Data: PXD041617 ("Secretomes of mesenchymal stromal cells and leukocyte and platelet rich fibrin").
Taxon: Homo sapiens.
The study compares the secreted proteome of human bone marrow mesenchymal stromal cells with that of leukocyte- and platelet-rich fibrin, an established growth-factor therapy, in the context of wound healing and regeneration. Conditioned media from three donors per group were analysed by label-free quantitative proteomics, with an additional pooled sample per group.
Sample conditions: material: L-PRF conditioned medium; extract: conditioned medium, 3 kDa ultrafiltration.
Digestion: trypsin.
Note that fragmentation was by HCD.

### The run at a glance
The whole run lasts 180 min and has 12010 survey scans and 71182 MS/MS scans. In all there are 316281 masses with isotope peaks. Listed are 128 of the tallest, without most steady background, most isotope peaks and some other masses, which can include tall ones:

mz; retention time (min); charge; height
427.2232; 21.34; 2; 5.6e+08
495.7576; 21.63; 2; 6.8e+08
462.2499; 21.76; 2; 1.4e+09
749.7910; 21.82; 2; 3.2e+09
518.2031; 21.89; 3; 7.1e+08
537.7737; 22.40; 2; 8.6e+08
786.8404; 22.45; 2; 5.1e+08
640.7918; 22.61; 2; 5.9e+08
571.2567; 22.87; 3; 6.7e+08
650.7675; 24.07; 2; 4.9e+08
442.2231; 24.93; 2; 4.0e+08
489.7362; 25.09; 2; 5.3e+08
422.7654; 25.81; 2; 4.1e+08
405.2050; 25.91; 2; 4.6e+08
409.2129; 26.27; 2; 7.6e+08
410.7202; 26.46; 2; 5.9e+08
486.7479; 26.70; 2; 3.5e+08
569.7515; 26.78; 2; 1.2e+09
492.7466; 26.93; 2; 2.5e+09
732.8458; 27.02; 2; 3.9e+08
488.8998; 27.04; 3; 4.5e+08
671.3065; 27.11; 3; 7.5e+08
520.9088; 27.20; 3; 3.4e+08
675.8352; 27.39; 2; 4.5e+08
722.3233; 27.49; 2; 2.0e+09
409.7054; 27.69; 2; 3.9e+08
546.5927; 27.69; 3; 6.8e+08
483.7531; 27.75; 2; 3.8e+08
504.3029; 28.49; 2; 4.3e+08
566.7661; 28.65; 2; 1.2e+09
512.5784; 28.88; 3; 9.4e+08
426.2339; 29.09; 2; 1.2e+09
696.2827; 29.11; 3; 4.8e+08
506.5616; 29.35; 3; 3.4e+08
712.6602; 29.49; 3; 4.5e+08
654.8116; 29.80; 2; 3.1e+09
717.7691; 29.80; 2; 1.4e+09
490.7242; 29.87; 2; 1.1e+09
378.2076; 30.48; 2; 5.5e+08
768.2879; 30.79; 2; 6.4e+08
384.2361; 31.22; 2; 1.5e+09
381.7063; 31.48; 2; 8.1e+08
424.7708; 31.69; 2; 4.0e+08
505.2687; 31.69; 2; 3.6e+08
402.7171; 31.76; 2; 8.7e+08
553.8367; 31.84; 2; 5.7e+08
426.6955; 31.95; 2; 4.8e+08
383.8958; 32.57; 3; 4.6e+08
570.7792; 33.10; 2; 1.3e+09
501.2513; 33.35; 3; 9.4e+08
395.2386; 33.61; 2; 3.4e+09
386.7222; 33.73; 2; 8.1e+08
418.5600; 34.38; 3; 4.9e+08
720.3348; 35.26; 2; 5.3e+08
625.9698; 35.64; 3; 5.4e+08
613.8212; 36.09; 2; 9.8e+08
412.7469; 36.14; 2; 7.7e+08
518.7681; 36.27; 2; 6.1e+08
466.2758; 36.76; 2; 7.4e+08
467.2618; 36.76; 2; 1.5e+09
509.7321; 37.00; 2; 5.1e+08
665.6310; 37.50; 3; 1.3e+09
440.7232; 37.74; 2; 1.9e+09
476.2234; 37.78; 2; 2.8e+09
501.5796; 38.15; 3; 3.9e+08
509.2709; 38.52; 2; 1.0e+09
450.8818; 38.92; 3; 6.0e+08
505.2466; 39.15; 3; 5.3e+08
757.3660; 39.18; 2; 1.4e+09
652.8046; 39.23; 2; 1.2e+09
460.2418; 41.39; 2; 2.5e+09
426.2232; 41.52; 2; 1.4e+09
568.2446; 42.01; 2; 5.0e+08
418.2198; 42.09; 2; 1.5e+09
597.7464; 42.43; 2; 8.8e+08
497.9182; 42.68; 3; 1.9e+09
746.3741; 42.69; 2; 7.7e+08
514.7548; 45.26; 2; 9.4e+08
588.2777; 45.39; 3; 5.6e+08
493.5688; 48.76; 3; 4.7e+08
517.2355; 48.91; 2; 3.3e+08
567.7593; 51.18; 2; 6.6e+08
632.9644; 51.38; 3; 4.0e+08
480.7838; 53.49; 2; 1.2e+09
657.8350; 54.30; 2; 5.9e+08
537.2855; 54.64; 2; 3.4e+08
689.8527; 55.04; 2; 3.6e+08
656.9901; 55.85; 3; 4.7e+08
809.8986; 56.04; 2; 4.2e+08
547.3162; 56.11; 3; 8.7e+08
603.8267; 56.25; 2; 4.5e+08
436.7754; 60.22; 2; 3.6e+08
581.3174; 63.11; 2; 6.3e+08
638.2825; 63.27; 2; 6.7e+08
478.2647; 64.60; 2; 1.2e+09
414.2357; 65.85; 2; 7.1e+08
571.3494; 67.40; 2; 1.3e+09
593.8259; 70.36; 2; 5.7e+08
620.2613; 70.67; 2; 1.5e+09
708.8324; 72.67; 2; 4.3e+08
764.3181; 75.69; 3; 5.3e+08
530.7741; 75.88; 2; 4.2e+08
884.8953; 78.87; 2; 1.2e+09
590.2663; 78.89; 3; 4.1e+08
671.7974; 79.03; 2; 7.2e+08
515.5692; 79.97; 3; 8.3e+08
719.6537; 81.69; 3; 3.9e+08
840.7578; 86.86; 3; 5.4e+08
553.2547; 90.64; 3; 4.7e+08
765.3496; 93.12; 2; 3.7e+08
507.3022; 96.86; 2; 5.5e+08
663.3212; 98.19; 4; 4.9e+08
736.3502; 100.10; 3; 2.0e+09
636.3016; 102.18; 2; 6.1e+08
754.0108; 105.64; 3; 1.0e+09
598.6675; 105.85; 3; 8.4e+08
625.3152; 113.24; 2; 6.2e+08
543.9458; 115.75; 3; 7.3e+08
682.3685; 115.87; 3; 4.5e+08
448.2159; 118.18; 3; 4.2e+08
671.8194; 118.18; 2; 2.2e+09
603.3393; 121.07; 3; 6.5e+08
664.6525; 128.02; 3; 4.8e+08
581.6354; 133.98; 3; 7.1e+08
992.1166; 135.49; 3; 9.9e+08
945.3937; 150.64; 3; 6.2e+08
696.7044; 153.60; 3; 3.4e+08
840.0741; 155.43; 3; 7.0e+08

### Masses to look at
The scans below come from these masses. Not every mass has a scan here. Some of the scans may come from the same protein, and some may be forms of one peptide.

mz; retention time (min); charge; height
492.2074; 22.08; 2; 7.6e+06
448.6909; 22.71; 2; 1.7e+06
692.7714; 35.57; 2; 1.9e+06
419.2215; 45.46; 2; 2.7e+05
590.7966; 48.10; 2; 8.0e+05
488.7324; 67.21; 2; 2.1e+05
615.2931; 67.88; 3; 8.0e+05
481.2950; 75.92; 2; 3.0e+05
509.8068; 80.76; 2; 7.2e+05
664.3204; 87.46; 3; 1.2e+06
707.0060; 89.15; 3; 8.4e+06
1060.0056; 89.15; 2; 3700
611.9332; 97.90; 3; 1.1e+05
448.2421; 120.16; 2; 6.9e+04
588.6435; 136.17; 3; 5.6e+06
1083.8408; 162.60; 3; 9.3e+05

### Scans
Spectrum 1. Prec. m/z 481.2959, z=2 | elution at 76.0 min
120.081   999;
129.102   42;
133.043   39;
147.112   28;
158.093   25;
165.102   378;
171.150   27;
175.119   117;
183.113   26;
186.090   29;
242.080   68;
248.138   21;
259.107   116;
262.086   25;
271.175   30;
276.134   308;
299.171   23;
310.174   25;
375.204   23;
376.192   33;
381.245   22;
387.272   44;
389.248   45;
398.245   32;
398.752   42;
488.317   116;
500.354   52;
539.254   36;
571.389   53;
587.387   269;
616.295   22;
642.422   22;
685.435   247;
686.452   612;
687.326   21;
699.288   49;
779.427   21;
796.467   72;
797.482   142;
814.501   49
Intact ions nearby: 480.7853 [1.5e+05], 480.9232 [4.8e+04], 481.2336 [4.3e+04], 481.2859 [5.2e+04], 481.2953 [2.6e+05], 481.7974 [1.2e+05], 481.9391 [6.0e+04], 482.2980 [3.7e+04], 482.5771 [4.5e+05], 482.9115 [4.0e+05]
Matches:
1) FQVVVTLR [99%]
Source protein: Complement C1s subcomponent (C1S, P09871)
Peak identities: imm. F at 120.081; y6 at 686.452; b2 at 276.134; y5 at 587.387; y7-NH3 at 797.482; y1 at 175.119; b2-NH3 at 259.107; y4 at 488.317; y7 at 814.501; y3 at 389.248; y7-H2O++ at 398.752; y2-NH3 at 271.175; y1-NH3 at 158.093; b3 at 375.204; a2 at 248.138

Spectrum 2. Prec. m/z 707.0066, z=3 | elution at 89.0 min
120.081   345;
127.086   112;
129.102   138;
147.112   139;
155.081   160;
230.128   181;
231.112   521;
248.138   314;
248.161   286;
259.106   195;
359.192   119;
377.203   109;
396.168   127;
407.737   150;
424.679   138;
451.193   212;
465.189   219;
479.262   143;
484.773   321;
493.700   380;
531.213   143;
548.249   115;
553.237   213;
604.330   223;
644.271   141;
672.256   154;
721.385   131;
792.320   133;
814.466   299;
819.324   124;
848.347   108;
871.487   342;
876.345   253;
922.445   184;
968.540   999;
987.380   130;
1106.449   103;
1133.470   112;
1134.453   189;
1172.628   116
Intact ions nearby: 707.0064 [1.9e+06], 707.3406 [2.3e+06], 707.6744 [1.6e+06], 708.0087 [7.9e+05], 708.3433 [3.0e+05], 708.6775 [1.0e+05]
Matches:
1) QFGPYC(cam)GHGFPGPLNIETK [99%]
Source protein: Complement C1s subcomponent (C1S, P09871)
Peak identities: y9 at 968.540; b9-H2O++ at 493.700; imm. F at 120.081; y8 at 871.487; y9++ at 484.773; a2 at 248.138; y7 at 814.466; y2 at 248.161; y5 at 604.330; b8-H2O++ at 465.189; b2-NH3 at 259.106; b10-NH3 at 1134.453; y17++ at 922.445; internal GP at 155.081; internal PYC(cam)GHG at 672.256; y7++ at 407.737; internal PGPLN at 479.262; b12-H2O++ at 644.271; y1 at 147.112; y1-H2O at 129.102; b7-H2O at 792.320; b9-NH3 at 987.380; y3-H2O at 359.192; y11 at 1172.628; b10-H2O at 1133.470; internal GP-CO at 127.086; y3 at 377.203

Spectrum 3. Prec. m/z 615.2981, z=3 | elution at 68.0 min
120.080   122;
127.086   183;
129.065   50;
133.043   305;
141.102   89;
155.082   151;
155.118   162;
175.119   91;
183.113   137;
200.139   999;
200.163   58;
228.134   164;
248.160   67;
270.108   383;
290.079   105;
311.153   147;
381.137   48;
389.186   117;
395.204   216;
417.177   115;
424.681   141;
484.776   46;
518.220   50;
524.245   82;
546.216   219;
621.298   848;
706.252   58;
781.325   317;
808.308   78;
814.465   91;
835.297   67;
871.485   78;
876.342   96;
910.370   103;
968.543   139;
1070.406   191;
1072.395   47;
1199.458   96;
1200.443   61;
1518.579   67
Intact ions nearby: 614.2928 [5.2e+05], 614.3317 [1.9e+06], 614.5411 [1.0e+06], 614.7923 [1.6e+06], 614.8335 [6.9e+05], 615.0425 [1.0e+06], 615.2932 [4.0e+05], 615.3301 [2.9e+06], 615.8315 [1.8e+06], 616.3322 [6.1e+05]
Compared with scan 2, this peptide measures about 275.13 Da lighter. Shared peaks include scan 2's y2, y7, y8, y9 and y9++.
Matches:
1) GPYC(cam)GHGFPGPLNIETK [90%]
Source protein: Complement C1s subcomponent (C1S, P09871)
Peak identities: imm. C(cam) at 133.043; a2 at 127.086; b2 at 155.082; y9 at 968.543; imm. F at 120.080; b8 at 876.342; y7 at 814.465; y8 at 871.485; y2 at 248.160; y9++ at 484.776

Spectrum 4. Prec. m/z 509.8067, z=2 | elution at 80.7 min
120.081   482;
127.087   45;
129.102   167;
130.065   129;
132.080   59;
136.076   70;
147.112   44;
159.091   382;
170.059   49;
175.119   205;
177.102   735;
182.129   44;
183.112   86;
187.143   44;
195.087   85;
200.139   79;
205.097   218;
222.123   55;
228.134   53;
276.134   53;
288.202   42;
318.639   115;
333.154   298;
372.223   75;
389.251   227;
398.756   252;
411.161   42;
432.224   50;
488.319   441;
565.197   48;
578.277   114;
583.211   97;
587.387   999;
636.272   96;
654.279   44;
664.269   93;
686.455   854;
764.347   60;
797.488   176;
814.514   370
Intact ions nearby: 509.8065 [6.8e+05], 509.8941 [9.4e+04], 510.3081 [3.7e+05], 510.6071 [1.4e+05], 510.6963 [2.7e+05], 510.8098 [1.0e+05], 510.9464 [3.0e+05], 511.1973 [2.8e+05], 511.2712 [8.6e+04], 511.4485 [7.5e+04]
Compared with scan 1, the neutral mass is about 57.02 Da heavier. Shared peaks include scan 1's y1, y3, y4, y5, y6 and y7. Shifted by that mass: that scan's b2 to 333.154 (b3 here), b3 to 432.224 (b4 here).
Matches:
1) GFQVVVTLR [99%]
Source protein: Complement C1s subcomponent (C1S, P09871)
Peak identities: y5 at 587.387; y6 at 686.455; a2 at 177.102; imm. F at 120.081; y4 at 488.319; y7 at 814.514; b3 at 333.154; y7-H2O++ at 398.756; y3 at 389.251; b2 at 205.097; y1 at 175.119; y7-NH3 at 797.488; internal QV-CO at 200.139; y3-NH3 at 372.223; internal FQ at 276.134; internal QV at 228.134; b4 at 432.224; y2 at 288.202

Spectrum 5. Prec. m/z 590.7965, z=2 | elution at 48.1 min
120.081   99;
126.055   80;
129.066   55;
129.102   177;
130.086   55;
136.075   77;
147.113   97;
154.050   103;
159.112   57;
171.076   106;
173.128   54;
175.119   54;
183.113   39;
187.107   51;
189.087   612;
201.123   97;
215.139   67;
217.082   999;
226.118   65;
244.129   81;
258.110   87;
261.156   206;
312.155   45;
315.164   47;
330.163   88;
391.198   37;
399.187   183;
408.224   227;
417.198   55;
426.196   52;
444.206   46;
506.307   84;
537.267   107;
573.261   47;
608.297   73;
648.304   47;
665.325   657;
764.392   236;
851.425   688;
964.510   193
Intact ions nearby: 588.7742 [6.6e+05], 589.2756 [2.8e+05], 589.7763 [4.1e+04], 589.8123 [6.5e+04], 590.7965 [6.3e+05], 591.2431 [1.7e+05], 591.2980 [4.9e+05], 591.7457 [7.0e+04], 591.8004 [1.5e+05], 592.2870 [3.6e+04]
Matches:
1) SEISVGAEFNK [99%]
Source protein: Complement component C9 (C9, P02748)
Peak identities: b2 at 217.082; y8 at 851.425; y6 at 665.325; a2 at 189.087; y7 at 764.392; y3 at 408.224; y2 at 261.156; y9 at 964.510; b4-H2O at 399.187; y1-H2O at 129.102; y4 at 537.267; imm. F at 120.081; y1 at 147.113; internal IS at 201.123; b3 at 330.163; internal GAE at 258.110; y2-NH3 at 244.129; internal SV-CO at 159.112; y1-NH3 at 130.086; b4 at 417.198; internal GA at 129.066; internal IS-CO at 173.128; internal SV at 187.107; internal SVGA at 315.164; y6-NH3 at 648.304; b3-H2O at 312.155; internal IS-H2O at 183.113; y3-NH3 at 391.198

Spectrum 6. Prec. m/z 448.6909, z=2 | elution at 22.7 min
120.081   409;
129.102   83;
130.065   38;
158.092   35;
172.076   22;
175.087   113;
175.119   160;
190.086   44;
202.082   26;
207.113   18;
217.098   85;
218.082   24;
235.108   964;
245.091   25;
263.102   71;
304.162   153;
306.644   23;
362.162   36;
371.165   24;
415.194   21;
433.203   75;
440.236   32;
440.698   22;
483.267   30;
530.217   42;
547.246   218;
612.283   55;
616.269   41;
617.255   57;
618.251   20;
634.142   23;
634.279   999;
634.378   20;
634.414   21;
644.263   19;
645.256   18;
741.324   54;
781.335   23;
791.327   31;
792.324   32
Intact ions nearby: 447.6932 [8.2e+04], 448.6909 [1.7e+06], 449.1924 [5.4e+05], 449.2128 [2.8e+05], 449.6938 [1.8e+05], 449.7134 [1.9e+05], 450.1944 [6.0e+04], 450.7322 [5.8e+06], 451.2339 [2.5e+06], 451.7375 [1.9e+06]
Matches:
1) DFSNEER [99%]
Source protein: Complement C1s subcomponent (C1S, P09871) (or a close relative)
Peak identities: y5 at 634.279; a2 at 235.108; imm. F at 120.081; y4 at 547.246; y1 at 175.119; y2 at 304.162; y3 at 433.203; b2 at 263.102; y5-NH3 at 617.255; y4-NH3 at 530.217; y5-H2O at 616.269; y1-NH3 at 158.092; internal SN at 202.082; b2-H2O at 245.091; y3-H2O at 415.194

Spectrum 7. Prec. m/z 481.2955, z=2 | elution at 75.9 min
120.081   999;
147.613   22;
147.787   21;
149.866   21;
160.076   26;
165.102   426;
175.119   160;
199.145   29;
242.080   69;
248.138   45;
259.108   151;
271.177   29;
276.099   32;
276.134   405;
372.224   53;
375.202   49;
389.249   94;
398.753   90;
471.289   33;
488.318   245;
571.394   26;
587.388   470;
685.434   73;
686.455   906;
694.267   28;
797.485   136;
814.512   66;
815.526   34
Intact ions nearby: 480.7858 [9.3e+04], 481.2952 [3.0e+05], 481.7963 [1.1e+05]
The same precursor as scan 1 and at about the same time. The peaks in common include scan 1's b2, b3, y1, y3, y4, y5, y6 and y7.
Matches:
1) FQVVVTLR [99%]
Source protein: Complement C1s subcomponent (C1S, P09871)
Peak identities: imm. F at 120.081; y6 at 686.455; y5 at 587.388; b2 at 276.134; y4 at 488.318; y1 at 175.119; b2-NH3 at 259.108; y7-NH3 at 797.485; y3 at 389.249; y7-H2O++ at 398.753; y7 at 814.512; y3-NH3 at 372.224; b3 at 375.202; a2 at 248.138; y4-NH3 at 471.289; y2-NH3 at 271.177; internal VV at 199.145

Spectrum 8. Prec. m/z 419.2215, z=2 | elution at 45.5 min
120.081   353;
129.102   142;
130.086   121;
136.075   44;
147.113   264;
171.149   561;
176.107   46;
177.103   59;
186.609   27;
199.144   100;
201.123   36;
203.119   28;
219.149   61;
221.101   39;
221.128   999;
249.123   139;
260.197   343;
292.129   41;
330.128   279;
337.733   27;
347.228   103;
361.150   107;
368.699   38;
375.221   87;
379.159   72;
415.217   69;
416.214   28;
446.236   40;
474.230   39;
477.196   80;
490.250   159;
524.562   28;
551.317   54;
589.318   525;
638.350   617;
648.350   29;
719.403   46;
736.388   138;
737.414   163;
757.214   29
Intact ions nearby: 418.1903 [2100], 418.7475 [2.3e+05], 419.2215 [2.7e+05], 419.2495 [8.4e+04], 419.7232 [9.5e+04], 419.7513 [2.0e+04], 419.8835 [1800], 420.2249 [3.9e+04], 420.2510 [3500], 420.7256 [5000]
Matches:
1) TFVDDIK [99%]
Source protein: Complement component C9 (C9, P02748)
Peak identities: a2 at 221.128; y5 at 589.318; imm. F at 120.081; y2 at 260.197; internal VDD at 330.128; y1 at 147.113; y4 at 490.250; y1-H2O at 129.102; b2 at 249.123; y6 at 736.388; y1-NH3 at 130.086; y3 at 375.221; internal FVDD at 477.196; y6++ at 368.699

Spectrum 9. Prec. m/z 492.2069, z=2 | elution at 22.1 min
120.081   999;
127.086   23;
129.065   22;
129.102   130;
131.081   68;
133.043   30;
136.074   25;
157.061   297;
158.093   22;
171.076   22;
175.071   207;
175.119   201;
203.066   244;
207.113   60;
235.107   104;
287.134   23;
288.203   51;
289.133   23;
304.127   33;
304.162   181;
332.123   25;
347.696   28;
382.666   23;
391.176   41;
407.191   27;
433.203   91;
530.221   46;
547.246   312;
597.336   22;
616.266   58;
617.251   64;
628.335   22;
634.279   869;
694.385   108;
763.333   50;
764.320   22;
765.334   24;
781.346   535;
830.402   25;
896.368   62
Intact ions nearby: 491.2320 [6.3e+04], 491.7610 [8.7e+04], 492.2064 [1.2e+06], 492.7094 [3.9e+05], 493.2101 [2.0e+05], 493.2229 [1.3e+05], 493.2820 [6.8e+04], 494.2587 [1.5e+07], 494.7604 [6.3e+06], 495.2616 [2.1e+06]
Compared with scan 6, the neutral mass is about 87.03 Da heavier. The peaks in common include that scan's y1, y2, y3, y4 and y5.
Matches:
1) SDFSNEER [99%]
Source protein: Complement C1s subcomponent (C1S, P09871) (or a close relative)
Peak identities: imm. F at 120.081; y5 at 634.279; y6 at 781.346; y4 at 547.246; b2 at 203.066; a2 at 175.071; y1 at 175.119; y2 at 304.162; internal FS at 235.107; y3 at 433.203; y5-NH3 at 617.251; y7 at 896.368; internal FS-CO at 207.113; y5-H2O at 616.266; y6-H2O at 763.333; y4-NH3 at 530.221; y6++ at 391.176; b3-H2O at 332.123; y2-NH3 at 287.134; y6-NH3++ at 382.666; y6-NH3 at 764.320; y1-NH3 at 158.093

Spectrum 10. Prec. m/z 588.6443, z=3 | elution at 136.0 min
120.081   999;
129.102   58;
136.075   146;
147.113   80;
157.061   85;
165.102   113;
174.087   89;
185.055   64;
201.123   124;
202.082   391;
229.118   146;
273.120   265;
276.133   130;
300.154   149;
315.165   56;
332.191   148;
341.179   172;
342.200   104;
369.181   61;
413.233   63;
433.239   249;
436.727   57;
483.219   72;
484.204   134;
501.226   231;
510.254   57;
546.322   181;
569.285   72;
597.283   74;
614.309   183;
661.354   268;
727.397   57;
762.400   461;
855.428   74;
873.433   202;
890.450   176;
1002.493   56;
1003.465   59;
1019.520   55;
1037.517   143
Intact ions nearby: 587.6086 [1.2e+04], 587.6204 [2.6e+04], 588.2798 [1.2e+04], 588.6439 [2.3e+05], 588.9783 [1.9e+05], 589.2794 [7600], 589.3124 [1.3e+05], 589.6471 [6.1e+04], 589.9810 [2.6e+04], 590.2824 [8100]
Matches:
1) SNALDIIFQTDLTGQK [99%]
Source protein: Complement C1s subcomponent (C1S, P09871)
Peak identities: imm. F at 120.081; y7 at 762.400; b2 at 202.082; y6 at 661.354; b3 at 273.120; y4 at 433.239; b5 at 501.226; y8-NH3 at 873.433; b6 at 614.309; y5 at 546.322; y8 at 890.450; internal ALD at 300.154; y3 at 332.191; internal LD at 229.118; y9 at 1037.517; b5-NH3 at 484.204; internal FQ at 276.133; internal LD-CO at 201.123; internal LDI at 342.200; a2 at 174.087; y1 at 147.113; b6-NH3 at 597.283; b5-H2O at 483.219; b2-NH3 at 185.055; b4-NH3 at 369.181; y1-H2O at 129.102; y8-H2O++ at 436.727; y9-H2O++ at 510.254; b7 at 727.397; y3-NH3 at 315.165; y9-H2O at 1019.520

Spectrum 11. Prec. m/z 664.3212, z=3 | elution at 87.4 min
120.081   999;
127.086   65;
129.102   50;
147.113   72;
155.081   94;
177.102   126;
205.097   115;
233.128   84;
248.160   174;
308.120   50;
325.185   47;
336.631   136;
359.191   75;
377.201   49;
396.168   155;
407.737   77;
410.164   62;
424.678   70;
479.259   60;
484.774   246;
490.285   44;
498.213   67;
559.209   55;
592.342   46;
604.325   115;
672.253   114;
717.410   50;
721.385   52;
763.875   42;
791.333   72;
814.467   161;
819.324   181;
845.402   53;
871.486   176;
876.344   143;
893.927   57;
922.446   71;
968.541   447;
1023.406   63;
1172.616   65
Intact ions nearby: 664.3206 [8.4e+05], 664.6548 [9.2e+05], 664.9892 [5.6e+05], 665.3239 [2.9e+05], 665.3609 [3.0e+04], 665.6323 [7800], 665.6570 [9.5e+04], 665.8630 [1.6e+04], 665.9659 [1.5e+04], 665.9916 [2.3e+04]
Compared with scan 2, this peptide measures about 128.06 Da lighter. The peaks in common include scan 2's y5, y7, y7++, y8, y9, y9++, y11 and y17++.
Matches:
1) FGPYC(cam)GHGFPGPLNIETK [99%]
Source protein: Complement C1s subcomponent (C1S, P09871)
Peak identities: imm. F at 120.081; y9 at 968.541; y9++ at 484.774; b7 at 819.324; y8 at 871.486; y2 at 248.160; y7 at 814.467; b8 at 876.344; a2 at 177.102; y5 at 604.325; b2 at 205.097; internal PYC(cam)GHG at 672.253; internal GP at 155.081; y7++ at 407.737; y3-H2O at 359.191; a7 at 791.333; y1 at 147.113; y17++ at 922.446; internal GP-CO at 127.086; y11 at 1172.616; b9 at 1023.406; b7++ at 410.164; internal PGPLN at 479.259; y16++ at 893.927; y15++ at 845.402; y6 at 717.410; y1-H2O at 129.102; y3 at 377.201; internal PLN at 325.185; internal PGPLNI at 592.342; y4 at 490.285; y14++ at 763.875

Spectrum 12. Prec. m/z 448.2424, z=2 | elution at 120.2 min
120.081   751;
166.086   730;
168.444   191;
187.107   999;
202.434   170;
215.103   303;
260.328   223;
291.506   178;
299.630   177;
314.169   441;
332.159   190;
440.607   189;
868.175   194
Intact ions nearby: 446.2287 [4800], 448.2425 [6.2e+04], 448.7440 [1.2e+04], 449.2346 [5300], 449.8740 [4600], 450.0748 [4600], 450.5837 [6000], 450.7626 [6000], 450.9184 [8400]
Matches:
1) DVVLTTTF [45%]
Source protein: Complement component C9 (C9, P02748), if the peptide is right
Peak identities: a2 at 187.107; imm. F at 120.081; y1 at 166.086; b3 at 314.169; b2 at 215.103

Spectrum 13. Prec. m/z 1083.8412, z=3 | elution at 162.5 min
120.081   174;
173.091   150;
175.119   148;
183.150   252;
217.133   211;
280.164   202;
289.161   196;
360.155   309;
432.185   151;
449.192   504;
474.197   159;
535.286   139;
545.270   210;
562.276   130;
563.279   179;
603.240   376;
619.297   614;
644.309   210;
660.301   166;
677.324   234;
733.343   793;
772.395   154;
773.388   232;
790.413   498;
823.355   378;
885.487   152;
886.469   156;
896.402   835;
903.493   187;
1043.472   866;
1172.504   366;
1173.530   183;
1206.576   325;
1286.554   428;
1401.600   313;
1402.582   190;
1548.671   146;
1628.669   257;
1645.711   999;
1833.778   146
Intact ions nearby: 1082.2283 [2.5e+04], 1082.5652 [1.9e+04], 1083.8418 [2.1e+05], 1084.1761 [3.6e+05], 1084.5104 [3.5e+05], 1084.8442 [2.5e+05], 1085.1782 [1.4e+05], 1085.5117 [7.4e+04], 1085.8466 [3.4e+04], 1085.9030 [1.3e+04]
Matches:
1) TAGYGINILGMDPLSTPFDNEFYNGLC(cam)NR [99%]
Source protein: Complement component C9 (C9, P02748)
Peak identities: y13 at 1645.711; y8 at 1043.472; y7 at 896.402; y6 at 733.343; y5 at 619.297; y3 at 449.192; b8 at 790.413; y10 at 1286.554; y13++ at 823.355; internal PFDNE at 603.240; y9 at 1172.504; b12 at 1206.576; y11 at 1401.600; internal PFD at 360.155; y13-NH3 at 1628.669; b7 at 677.324; b8-NH3 at 773.388; b6-H2O at 545.270; y2 at 289.161; b9 at 903.493; b6 at 563.279; imm. F at 120.081; b7-NH3 at 660.301; internal PFDN at 474.197; b9-NH3 at 886.469; b8-H2O at 772.395; b9-H2O at 885.487; b5-H2O at 432.185; b2 at 173.091; y1 at 175.119; y15 at 1833.778; y12 at 1548.671; a6 at 535.286; y4 at 562.276

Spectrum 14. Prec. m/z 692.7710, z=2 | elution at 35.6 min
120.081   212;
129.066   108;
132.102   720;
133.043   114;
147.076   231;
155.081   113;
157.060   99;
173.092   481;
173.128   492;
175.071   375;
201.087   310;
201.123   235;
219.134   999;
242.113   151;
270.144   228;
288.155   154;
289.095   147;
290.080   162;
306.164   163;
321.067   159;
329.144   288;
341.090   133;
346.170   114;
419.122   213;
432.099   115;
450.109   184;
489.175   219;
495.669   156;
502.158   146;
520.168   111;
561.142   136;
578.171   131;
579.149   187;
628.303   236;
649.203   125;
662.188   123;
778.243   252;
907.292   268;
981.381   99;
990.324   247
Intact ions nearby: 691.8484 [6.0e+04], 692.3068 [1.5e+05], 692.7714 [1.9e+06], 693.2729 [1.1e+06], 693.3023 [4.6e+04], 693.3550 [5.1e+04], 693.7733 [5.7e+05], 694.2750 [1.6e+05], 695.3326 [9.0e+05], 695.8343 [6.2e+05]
Matches:
1) AEQC(cam)C(cam)EETASSI [99%]
Source protein: Complement component C9 (C9, P02748)
Peak identities: y2 at 219.134; y1 at 132.102; a2 at 173.092; internal SS at 175.071; b2 at 201.087; b3 at 329.144; b7 at 907.292; b6 at 778.243; b8-H2O at 990.324; y2-H2O at 201.123; internal SS-CO at 147.076; b4 at 489.175; internal C(cam)EE at 419.122; internal C(cam)C(cam)EE at 579.149; internal C(cam)C(cam)E at 450.109; y3 at 306.164; internal C(cam)E at 290.080; internal C(cam)C(cam) at 321.067; y3-H2O at 288.155; internal QC(cam) at 289.095; internal EQC(cam)C(cam) at 578.171; b5 at 649.203; internal C(cam)C(cam)E-H2O at 432.099; imm. C(cam) at 133.043; internal C(cam)EET at 520.168; internal SS-H2O at 157.060

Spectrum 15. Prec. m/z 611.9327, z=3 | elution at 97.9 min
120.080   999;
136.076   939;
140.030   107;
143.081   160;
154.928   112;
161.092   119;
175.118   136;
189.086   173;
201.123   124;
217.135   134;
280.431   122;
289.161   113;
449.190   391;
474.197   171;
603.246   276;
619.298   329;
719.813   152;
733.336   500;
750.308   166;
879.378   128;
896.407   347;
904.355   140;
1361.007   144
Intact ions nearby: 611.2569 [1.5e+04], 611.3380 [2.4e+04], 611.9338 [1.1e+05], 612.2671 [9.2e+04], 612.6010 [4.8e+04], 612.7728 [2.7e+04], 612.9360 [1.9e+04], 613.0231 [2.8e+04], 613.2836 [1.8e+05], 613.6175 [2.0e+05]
Relative to scan 13, this peptide measures about 1415.73 Da lighter. Shared peaks include that scan's y1, y2, y3, y5, y6 and y7.
Matches:
1) STPFDNEFYNGLC(cam)NR [99%]
Source protein: Complement component C9 (C9, P02748)
Peak identities: imm. F at 120.080; imm. Y at 136.076; y6 at 733.336; y3 at 449.190; y7 at 896.407; y5 at 619.298; b2 at 189.086; internal PFDN at 474.197; internal PFDNEF at 750.308; y1 at 175.118; y7-NH3 at 879.378; a2 at 161.092; y2 at 289.161

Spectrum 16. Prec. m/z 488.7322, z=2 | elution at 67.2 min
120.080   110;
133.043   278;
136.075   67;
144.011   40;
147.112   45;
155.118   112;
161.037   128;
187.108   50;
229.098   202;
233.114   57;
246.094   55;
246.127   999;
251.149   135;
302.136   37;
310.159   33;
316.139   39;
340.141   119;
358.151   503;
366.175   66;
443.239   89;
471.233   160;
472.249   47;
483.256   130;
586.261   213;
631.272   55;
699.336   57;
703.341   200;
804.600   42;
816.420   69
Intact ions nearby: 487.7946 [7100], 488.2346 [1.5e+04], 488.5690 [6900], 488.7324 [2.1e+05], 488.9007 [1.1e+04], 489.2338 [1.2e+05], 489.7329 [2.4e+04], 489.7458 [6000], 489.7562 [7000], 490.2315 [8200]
Matches:
1) C(cam)LGYHLDV [99%]
Source protein: Complement component C9 (C9, P02748)
Peak identities: a2 at 246.127; internal GYH at 358.151; a1 at 133.043; y6 at 703.341; internal LGYH at 471.233; internal HL at 251.149; y4 at 483.256; y7 at 816.420; imm. Y at 136.075; internal HLD at 366.175; y2 at 233.114; b5 at 631.272; b5++ at 316.139

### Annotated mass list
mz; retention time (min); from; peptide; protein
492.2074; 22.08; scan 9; SDFSNEER; C1S (or a close relative)
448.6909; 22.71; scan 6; DFSNEER; C1S (or a close relative)
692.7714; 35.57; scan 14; AEQC(cam)C(cam)EETASSI; C9
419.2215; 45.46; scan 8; TFVDDIK; C9
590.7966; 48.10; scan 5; SEISVGAEFNK; C9
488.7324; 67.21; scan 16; C(cam)LGYHLDV; C9
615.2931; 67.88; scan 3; GPYC(cam)GHGFPGPLNIETK; C1S
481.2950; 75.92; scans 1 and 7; FQVVVTLR; C1S
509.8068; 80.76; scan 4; GFQVVVTLR; C1S
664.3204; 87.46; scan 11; FGPYC(cam)GHGFPGPLNIETK; C1S
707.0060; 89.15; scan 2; QFGPYC(cam)GHGFPGPLNIETK; C1S
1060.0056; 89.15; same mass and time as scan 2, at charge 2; QFGPYC(cam)GHGFPGPLNIETK; C1S
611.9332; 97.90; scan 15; STPFDNEFYNGLC(cam)NR; C9
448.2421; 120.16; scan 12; DVVLTTTF (only a guess); C9, if the peptide is right
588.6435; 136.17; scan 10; SNALDIIFQTDLTGQK; C1S
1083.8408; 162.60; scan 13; TAGYGINILGMDPLSTPFDNEFYNGLC(cam)NR; C9

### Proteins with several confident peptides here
- Scans 1, 2, 3, 4, 6, 7, 9, 10 and 11: 8 peptides of Complement C1s subcomponent (C1S, P09871). These scans cover residues 112-119, 211-219 and 246-280 of its 688 residues. 2 of the peptides could also come from a close relative.
- Scans 5, 8, 13, 14, 15 and 16: 6 peptides of Complement component C9 (C9, P02748). These scans cover residues 155-183, 251-262, 318-324, 380-387 and 392-402 of its 559 residues. Scan 12 may belong here too.